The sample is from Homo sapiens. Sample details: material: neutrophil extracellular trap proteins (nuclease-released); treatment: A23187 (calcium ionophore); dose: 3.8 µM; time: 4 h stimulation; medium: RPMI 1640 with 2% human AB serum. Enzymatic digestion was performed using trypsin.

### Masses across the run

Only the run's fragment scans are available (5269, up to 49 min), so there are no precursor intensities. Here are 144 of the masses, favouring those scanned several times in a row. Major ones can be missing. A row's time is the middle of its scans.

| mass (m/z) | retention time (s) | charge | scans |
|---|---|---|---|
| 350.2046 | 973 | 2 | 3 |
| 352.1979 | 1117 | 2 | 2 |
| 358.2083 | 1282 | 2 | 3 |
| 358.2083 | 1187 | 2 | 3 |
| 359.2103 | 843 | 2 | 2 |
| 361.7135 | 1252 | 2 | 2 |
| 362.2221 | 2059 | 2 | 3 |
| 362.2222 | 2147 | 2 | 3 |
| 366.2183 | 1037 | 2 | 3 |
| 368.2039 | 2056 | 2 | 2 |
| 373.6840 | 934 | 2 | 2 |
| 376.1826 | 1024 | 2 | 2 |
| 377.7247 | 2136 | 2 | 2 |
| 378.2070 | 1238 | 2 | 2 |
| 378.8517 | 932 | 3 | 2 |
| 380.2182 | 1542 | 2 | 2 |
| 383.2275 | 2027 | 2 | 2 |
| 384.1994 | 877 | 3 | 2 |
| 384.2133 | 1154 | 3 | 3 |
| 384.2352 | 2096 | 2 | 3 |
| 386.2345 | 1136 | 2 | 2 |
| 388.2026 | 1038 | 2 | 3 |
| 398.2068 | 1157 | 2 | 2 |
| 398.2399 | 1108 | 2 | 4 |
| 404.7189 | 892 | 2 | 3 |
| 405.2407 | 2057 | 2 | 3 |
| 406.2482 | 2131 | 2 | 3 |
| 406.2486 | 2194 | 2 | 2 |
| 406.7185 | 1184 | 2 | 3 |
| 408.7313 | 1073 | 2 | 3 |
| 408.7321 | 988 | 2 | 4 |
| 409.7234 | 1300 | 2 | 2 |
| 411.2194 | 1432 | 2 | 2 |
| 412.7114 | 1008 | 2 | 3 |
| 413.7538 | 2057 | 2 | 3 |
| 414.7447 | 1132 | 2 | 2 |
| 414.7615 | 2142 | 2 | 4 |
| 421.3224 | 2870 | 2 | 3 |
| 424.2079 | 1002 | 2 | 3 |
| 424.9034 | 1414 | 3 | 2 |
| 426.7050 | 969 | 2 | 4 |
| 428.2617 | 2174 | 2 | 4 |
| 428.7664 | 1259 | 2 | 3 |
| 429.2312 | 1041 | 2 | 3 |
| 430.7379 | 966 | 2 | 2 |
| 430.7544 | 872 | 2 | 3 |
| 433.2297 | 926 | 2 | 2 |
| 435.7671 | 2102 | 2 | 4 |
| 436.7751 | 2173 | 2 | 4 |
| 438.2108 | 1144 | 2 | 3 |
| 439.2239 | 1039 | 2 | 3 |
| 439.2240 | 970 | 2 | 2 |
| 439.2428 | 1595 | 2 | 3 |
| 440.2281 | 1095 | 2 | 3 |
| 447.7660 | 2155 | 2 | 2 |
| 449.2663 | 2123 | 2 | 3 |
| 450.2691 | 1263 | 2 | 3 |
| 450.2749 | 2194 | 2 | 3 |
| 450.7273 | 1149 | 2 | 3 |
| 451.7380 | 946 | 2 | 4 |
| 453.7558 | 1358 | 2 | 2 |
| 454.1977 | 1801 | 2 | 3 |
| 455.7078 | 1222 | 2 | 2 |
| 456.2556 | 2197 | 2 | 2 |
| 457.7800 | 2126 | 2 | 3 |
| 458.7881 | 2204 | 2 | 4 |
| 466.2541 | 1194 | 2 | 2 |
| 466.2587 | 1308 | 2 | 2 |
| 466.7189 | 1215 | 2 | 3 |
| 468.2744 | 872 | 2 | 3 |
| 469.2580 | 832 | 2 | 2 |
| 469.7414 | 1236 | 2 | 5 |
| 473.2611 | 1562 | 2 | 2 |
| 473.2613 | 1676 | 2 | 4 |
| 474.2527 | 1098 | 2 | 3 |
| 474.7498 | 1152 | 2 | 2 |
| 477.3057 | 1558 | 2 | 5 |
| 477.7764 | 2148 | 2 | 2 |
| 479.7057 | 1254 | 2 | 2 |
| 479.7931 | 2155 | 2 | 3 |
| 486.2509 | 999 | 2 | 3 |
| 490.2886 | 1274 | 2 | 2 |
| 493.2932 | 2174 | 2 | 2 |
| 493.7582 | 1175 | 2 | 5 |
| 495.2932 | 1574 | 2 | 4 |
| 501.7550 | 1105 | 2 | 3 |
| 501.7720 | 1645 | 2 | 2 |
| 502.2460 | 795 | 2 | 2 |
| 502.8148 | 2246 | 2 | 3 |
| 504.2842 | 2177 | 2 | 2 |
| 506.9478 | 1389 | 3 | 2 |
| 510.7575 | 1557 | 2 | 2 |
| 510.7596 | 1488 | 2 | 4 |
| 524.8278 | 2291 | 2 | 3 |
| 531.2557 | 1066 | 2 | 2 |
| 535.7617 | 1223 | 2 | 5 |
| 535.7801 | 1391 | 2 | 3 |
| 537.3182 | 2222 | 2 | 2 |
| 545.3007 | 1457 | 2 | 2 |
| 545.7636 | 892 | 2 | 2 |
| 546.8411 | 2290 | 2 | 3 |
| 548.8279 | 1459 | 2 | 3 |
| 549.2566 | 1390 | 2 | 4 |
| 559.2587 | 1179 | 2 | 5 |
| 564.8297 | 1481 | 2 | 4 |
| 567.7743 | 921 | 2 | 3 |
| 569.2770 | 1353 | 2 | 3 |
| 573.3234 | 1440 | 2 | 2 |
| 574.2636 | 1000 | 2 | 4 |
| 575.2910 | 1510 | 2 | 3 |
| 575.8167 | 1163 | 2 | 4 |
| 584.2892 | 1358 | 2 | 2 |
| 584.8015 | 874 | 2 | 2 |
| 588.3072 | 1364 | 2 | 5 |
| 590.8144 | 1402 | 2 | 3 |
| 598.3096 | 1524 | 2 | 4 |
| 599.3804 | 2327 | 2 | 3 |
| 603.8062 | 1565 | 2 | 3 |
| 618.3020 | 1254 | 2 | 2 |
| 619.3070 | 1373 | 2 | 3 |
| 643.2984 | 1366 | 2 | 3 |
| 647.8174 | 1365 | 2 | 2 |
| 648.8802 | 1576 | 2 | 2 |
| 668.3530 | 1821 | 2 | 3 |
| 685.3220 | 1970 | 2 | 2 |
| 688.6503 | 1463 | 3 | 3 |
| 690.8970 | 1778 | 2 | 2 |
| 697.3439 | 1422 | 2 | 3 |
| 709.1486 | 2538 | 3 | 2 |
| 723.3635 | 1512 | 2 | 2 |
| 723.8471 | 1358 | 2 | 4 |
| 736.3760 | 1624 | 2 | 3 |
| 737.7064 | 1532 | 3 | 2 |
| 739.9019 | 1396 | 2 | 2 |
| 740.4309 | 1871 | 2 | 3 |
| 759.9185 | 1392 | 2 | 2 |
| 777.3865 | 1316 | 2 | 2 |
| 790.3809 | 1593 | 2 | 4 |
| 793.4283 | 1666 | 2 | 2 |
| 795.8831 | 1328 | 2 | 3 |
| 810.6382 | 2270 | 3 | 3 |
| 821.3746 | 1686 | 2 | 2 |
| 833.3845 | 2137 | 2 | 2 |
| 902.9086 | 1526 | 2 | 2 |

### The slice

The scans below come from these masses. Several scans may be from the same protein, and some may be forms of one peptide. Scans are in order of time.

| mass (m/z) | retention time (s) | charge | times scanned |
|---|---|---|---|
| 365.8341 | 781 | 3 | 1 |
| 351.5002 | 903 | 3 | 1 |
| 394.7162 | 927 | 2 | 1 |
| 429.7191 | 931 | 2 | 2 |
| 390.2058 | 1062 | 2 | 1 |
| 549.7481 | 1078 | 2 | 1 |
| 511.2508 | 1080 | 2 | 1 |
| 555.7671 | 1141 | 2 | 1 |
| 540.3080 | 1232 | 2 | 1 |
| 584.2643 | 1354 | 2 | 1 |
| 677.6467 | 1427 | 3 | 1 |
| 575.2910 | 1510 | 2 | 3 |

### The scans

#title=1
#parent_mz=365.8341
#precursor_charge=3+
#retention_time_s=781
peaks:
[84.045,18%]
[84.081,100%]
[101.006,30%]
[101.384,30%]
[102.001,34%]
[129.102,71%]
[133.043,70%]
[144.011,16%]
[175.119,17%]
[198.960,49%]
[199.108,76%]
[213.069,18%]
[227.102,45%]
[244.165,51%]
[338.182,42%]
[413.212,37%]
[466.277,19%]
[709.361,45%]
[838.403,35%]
Explained peaks:
84.045: Imm-E-H2O
84.081: Imm-K-NH3
133.043: a_1
175.119: y_1
338.182: y_2
466.277: y_3
709.361: y_5
838.403: y_6
Leading candidate: C[Carbamidomethyl]PEQDKYR
Estimated confidence: 99%
Source protein: Myeloperoxidase (MPO, P05164)

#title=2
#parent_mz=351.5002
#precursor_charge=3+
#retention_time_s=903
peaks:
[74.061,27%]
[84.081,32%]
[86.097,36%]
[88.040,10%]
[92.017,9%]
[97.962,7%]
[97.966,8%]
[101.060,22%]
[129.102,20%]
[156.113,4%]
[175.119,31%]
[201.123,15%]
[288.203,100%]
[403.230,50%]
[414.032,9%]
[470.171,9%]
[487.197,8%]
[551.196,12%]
Explained peaks:
84.081: Imm-K-NH3
86.097: Imm-L/I
88.040: Imm-D
175.119: y_1
288.203: y_2
403.230: y_3
487.197: b_4-CH4SO
551.196: b_4
Leading candidate: M[Oxidation]KC[Carbamidomethyl]DVDIR
Estimated confidence: 99%
Source protein: Actin, cytoplasmic 2 (ACTG1, P63261) (or a close relative)

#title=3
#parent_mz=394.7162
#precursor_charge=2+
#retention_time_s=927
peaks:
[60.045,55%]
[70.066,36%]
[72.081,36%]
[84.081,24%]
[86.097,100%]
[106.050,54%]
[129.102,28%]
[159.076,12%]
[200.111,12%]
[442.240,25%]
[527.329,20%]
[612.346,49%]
Explained peaks:
60.045: Imm-S
70.066: Imm-P
86.097: Imm-L/I
106.050: y_1
159.076: y_2-H2O
442.240: b_4
612.346: b_6
Leading candidate: RSPTLGAS
Estimated confidence: 85%
Source protein: Myeloperoxidase (MPO, P05164)

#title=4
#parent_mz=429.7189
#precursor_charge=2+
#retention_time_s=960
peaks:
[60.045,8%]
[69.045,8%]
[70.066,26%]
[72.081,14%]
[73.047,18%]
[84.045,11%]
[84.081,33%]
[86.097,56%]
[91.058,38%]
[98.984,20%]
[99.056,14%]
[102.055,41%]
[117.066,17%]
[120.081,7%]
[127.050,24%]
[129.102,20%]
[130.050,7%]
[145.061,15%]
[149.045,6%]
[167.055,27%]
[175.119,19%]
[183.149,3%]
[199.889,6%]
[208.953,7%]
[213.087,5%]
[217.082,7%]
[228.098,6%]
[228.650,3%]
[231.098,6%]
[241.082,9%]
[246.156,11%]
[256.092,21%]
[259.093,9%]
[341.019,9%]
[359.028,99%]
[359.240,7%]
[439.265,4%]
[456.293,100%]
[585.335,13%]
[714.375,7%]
Explained peaks:
60.045: Imm-S
70.066: Imm-P
84.045: Imm-E-H2O
86.097: Imm-L/I
102.055: Imm-E
117.066: a_2
127.050: b_2-H2O
145.061: b_2
175.119: y_1
217.082: internal SE
228.650: y_4++
231.098: internal EE-CO
241.082: internal EE-H2O
246.156: y_2
256.092: b_3-H2O
259.093: internal EE
359.240: y_3
439.265: y_4-NH3
456.293: y_4
585.335: y_5
714.375: y_6
Leading candidate: GSEEPLAR
Estimated confidence: 99%
Source protein: Myeloperoxidase (MPO, P05164)

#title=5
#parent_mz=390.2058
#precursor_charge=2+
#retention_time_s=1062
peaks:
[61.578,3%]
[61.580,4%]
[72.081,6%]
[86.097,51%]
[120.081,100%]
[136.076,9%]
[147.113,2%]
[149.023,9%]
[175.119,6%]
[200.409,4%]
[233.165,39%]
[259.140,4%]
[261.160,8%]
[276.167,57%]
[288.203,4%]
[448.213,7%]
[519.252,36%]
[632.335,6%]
Explained peaks:
86.097: Imm-L/I
120.081: Imm-F
175.119: y_1
233.165: a_2
259.140: y_2-NH3
261.160: b_2
276.167: y_2
448.213: y_4
519.252: y_5
632.335: y_6
Leading candidate: FLAGDTR
Estimated confidence: 99%
Source protein: Myeloperoxidase (MPO, P05164) (or a close relative)

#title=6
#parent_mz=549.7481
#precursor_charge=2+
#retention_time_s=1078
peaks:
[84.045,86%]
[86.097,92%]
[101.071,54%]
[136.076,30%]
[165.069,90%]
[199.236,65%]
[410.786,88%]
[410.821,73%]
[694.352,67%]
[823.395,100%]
Explained peaks:
84.045: Imm-E-H2O
86.097: Imm-L/I
101.071: Imm-Q
136.076: Imm-Y
694.352: y_5
823.395: y_6
Leading candidate: M[Oxidation]QEEYNRI
Estimated confidence: 75%
Source protein: Myeloid cell nuclear differentiation antigen (MNDA, P41218), if the peptide is right

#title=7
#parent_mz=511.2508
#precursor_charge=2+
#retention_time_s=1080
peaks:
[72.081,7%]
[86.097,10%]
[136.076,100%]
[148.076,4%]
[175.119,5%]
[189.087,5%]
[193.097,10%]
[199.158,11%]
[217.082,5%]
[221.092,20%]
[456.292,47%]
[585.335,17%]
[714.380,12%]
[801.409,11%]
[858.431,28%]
Relative to scan 4, this peptide measures about 163.06 Da heavier. Recurring here: that scan's y_1, y_4, y_5 and y_6.
Explained peaks:
86.097: Imm-L/I
136.076: Imm-Y
175.119: y_1
189.087: internal SE-CO
193.097: a_2
217.082: internal SE
221.092: b_2
456.292: y_4
585.335: y_5
714.380: y_6
801.409: y_7
858.431: y_8
Leading candidate: YGSEEPLAR
Estimated confidence: 99%
Source protein: Myeloperoxidase (MPO, P05164)

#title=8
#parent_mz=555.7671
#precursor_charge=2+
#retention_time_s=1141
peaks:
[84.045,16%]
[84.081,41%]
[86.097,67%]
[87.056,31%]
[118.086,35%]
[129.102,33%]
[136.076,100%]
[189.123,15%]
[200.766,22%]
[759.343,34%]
Explained peaks:
84.045: Imm-E-H2O
84.081: Imm-K-NH3
86.097: Imm-L/I
87.056: Imm-N
118.086: y_1
136.076: Imm-Y
189.123: y_2
759.343: b_6
Leading candidate: KLENC[Carbamidomethyl]NYAV
Estimated confidence: 85%
Source protein: Plastin-2 (LCP1, P13796) (or a close relative)

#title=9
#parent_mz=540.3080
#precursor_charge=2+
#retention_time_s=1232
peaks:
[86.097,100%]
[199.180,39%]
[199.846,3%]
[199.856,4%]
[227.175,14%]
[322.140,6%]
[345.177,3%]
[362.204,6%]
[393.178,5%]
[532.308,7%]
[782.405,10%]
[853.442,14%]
Explained peaks:
86.097: Imm-L/I
199.180: a_2
227.175: b_2
322.140: internal ASY
345.177: y_3-NH3
362.204: y_3
393.178: internal ASYA
532.308: y_5
782.405: y_7
853.442: y_8
Leading candidate: LLASYAVQSK
Estimated confidence: 90%
Source protein: Moesin (MSN, P26038)

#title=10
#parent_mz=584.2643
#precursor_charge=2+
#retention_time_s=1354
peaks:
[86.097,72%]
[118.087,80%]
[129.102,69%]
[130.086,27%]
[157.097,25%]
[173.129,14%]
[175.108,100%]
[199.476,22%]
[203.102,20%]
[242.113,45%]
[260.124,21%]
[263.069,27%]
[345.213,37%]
Explained peaks:
86.097: Imm-L/I
118.087: y_1
157.097: y_2-H2O
175.108: y_2
203.102: b_2
242.113: b_3-H2O
260.124: b_3
263.069: internal M[Oxidation]D
Leading candidate: TTGIVM[Oxidation]DSGDGV
Estimated confidence: 70%
Source protein: Actin, cytoplasmic 2 (ACTG1, P63261) (or a close relative), if the peptide is right

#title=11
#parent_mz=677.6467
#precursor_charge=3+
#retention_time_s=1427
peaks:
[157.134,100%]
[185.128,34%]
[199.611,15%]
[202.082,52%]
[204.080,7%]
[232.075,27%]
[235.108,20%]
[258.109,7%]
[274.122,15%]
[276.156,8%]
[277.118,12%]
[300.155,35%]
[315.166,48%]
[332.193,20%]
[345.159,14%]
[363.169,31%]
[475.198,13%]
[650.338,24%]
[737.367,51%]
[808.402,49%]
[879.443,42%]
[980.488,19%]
Explained peaks:
157.134: a_2
185.128: b_2
258.109: internal EQ
276.156: y_2
277.118: internal FE
300.155: b_3
315.166: internal ATAA
650.338: y_6
737.367: y_7
808.402: y_8
879.443: y_9
980.488: y_10
Leading candidate: ALDFEQEM[Oxidation]ATAASSSSLEK
Estimated confidence: 90%
Source protein: Actin, cytoplasmic 2 (ACTG1, P63261) (or a close relative)

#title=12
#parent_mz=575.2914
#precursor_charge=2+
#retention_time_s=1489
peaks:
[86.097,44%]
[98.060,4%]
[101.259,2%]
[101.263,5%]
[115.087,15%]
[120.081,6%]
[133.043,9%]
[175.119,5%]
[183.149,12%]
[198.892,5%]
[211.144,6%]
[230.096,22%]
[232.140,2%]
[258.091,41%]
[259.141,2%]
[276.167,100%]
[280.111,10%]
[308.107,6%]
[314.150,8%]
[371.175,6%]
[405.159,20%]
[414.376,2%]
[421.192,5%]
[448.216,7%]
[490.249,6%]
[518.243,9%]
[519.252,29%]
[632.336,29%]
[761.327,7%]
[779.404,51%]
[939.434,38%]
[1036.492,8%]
Relative to scan 5, the neutral mass is about 370.17 Da heavier. Shared peaks include scan 5's y_1, y_2, y_4, y_5 and y_6.
Explained peaks:
86.097: Imm-L/I
120.081: Imm-F
133.043: Imm-C(cam)
175.119: y_1
183.149: a_2
211.144: b_2
230.096: internal PC[Carbamidomethyl]-CO
258.091: internal PC[Carbamidomethyl]
259.141: y_2-NH3
276.167: y_2
280.111: internal C[Carbamidomethyl]F-CO
308.107: internal C[Carbamidomethyl]F
371.175: b_3
405.159: internal PC[Carbamidomethyl]F
421.192: internal C[Carbamidomethyl]FL
448.216: y_4
490.249: a_4
518.243: b_4
519.252: y_5
632.336: y_6
779.404: y_7
939.434: y_8
1036.492: y_9
Leading candidate: IPC[Carbamidomethyl]FLAGDTR
Estimated confidence: 99%
Source protein: Myeloperoxidase (MPO, P05164) (or a close relative)

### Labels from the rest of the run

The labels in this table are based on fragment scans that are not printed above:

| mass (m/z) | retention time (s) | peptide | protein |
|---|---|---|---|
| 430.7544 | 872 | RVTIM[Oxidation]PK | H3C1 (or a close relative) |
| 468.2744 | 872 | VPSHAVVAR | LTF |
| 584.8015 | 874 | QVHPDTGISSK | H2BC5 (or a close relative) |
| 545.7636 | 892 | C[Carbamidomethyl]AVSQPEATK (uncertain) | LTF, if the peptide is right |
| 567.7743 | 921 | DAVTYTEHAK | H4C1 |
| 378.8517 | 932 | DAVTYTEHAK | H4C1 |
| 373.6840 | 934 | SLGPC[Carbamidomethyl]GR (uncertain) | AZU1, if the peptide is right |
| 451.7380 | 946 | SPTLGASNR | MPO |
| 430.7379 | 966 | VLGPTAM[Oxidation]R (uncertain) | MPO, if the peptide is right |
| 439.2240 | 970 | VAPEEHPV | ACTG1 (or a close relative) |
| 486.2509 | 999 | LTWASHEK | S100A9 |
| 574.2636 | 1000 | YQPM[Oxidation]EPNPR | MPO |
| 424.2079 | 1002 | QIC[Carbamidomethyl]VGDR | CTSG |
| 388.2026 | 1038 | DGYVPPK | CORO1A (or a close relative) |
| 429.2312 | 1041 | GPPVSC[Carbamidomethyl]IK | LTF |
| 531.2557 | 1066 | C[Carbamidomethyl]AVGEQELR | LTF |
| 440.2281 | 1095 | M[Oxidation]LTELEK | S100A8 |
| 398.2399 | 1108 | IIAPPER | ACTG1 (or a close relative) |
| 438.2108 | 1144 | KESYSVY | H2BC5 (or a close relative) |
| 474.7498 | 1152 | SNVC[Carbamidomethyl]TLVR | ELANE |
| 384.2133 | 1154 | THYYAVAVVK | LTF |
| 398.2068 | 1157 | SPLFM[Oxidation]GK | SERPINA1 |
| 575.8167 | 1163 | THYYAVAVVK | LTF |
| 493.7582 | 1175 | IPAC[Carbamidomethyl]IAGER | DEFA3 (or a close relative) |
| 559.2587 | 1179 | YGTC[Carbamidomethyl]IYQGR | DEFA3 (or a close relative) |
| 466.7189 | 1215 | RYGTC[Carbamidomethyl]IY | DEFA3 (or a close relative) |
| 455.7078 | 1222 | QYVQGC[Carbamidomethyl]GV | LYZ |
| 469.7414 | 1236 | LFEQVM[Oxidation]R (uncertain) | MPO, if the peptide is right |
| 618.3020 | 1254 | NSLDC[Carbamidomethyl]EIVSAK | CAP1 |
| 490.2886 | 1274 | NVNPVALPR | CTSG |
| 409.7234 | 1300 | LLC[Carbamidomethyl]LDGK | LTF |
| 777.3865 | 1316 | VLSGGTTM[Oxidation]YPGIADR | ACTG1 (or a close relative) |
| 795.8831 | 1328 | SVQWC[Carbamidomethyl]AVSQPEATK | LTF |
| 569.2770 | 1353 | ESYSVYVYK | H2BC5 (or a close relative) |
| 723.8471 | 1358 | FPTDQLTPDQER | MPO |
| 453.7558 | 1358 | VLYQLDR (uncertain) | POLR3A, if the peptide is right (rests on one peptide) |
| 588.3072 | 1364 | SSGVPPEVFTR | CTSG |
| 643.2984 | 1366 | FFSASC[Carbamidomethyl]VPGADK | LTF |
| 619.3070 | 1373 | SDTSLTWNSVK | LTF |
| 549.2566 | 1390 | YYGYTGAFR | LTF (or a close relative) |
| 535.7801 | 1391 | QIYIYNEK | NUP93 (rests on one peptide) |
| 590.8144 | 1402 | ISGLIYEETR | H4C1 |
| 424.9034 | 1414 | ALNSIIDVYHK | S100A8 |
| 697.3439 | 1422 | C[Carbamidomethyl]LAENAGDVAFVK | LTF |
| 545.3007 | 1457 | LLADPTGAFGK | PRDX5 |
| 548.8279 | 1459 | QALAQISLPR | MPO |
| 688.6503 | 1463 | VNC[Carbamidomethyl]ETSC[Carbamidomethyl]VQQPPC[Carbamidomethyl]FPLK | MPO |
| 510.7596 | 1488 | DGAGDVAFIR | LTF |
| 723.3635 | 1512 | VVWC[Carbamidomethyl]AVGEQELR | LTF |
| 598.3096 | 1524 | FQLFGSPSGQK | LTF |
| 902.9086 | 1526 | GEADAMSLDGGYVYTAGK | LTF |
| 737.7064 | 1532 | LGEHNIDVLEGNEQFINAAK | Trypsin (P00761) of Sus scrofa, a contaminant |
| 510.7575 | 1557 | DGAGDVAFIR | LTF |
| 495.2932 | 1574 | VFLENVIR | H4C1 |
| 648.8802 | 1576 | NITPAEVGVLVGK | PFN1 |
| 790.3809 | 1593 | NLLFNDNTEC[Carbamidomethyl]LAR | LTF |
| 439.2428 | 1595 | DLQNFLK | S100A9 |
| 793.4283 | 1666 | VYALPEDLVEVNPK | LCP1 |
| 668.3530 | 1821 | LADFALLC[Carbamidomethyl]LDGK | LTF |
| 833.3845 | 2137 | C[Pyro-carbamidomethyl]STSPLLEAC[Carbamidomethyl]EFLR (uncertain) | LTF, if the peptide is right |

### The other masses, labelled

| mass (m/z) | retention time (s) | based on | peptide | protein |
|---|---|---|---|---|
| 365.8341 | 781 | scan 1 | C[Carbamidomethyl]PEQDKYR | MPO |
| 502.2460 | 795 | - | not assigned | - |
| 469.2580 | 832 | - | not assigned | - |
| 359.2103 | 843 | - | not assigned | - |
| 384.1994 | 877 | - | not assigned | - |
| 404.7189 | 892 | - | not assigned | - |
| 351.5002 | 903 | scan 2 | M[Oxidation]KC[Carbamidomethyl]DVDIR | ACTG1 (or a close relative) |
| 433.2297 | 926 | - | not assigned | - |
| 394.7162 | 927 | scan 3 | RSPTLGAS | MPO |
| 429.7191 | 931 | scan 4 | GSEEPLAR | MPO |
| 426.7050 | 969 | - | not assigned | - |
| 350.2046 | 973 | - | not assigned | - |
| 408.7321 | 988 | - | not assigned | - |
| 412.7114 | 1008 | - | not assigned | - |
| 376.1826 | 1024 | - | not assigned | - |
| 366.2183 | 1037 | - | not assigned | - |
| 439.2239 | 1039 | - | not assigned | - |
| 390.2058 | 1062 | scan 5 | FLAGDTR | MPO (or a close relative) |
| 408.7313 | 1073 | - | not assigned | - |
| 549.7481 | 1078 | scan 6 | M[Oxidation]QEEYNRI (uncertain) | MNDA, if the peptide is right |
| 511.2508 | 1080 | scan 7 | YGSEEPLAR | MPO |
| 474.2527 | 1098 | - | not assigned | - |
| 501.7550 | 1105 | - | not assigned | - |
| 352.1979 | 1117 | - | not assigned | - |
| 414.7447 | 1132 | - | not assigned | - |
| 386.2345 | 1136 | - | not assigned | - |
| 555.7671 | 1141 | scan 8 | KLENC[Carbamidomethyl]NYAV | LCP1 (or a close relative) |
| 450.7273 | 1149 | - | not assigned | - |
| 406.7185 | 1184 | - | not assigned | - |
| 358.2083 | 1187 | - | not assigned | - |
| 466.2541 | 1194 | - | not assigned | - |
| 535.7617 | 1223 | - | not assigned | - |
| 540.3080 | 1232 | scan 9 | LLASYAVQSK | MSN |
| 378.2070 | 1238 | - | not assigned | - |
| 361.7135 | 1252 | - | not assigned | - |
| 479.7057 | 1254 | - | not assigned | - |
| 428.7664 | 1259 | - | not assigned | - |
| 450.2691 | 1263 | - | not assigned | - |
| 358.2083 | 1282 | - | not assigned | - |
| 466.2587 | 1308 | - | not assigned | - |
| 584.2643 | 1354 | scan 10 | TTGIVM[Oxidation]DSGDGV (uncertain) | ACTG1 (or a close relative), if the peptide is right |
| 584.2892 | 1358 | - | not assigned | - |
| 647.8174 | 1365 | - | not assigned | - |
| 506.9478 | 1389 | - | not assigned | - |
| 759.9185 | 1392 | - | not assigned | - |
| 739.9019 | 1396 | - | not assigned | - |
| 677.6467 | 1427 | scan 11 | ALDFEQEM[Oxidation]ATAASSSSLEK | ACTG1 (or a close relative) |
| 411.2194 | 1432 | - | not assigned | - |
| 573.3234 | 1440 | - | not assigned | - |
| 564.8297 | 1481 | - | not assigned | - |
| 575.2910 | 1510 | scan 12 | IPC[Carbamidomethyl]FLAGDTR | MPO (or a close relative) |
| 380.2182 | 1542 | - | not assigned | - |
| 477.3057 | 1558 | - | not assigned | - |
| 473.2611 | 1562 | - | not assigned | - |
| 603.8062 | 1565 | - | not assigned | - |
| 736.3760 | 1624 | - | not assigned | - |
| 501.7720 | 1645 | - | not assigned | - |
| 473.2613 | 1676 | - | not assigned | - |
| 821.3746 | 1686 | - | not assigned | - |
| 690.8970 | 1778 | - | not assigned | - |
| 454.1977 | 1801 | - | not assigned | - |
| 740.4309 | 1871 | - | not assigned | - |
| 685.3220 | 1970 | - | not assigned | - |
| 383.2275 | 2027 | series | probably an ethoxylated polymer, one of a series 44.026 Da apart in neutral mass | - |
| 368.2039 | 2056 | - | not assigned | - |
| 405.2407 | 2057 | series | probably an ethoxylated polymer, one of a series 44.026 Da apart in neutral mass | - |
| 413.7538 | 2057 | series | probably an ethoxylated polymer, one of a series 44.026 Da apart in neutral mass | - |
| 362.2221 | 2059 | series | probably an ethoxylated polymer, one of a series 44.026 Da apart in neutral mass | - |
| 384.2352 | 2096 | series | probably an ethoxylated polymer, one of a series 44.026 Da apart in neutral mass | - |
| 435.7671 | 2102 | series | probably an ethoxylated polymer, one of a series 44.026 Da apart in neutral mass | - |
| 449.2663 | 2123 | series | probably an ethoxylated polymer, one of a series 44.026 Da apart in neutral mass | - |
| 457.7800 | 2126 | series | probably an ethoxylated polymer, one of a series 44.026 Da apart in neutral mass | - |
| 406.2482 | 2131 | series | probably an ethoxylated polymer, one of a series 44.026 Da apart in neutral mass | - |
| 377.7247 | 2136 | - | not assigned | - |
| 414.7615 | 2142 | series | probably an ethoxylated polymer, one of a series 44.026 Da apart in neutral mass | - |
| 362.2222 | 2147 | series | probably an ethoxylated polymer, one of a series 44.026 Da apart in neutral mass | - |
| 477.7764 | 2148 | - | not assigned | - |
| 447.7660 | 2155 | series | probably an ethoxylated polymer, one of a series 44.026 Da apart in neutral mass | - |
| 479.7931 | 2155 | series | probably an ethoxylated polymer, one of a series 44.026 Da apart in neutral mass | - |
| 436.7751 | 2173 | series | probably an ethoxylated polymer, one of a series 44.026 Da apart in neutral mass | - |
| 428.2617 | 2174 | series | probably an ethoxylated polymer, one of a series 44.026 Da apart in neutral mass | - |
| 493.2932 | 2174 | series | probably an ethoxylated polymer, one of a series 44.026 Da apart in neutral mass | - |
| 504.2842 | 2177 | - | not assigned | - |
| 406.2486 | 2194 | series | probably an ethoxylated polymer, one of a series 44.026 Da apart in neutral mass | - |
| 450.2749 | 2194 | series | probably an ethoxylated polymer, one of a series 44.026 Da apart in neutral mass | - |
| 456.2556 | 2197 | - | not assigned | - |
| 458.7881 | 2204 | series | probably an ethoxylated polymer, one of a series 44.026 Da apart in neutral mass | - |
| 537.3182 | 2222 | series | probably an ethoxylated polymer, one of a series 44.026 Da apart in neutral mass | - |
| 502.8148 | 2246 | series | probably an ethoxylated polymer, one of a series 44.026 Da apart in neutral mass | - |
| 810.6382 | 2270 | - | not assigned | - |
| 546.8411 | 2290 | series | probably an ethoxylated polymer, one of a series 44.026 Da apart in neutral mass | - |
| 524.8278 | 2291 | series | probably an ethoxylated polymer, one of a series 44.026 Da apart in neutral mass | - |
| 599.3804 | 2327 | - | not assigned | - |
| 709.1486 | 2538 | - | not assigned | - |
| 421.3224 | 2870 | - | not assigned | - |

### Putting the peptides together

- Scans 1, 3, 4, 5, 7 and 12: 6 peptides of Myeloperoxidase (MPO, P05164). These scans cover residues 167-174, 184-191, 343-351 and 396-405 of its 745 residues. 2 of the peptides could also come from a close relative.
- Scans 2 and 11: 2 peptides of Actin, cytoplasmic 2 (ACTG1, P63261). These scans cover residues 220-238 and 283-290 of its 375 residues. Each could also come from a close relative. Scan 10 may belong here too.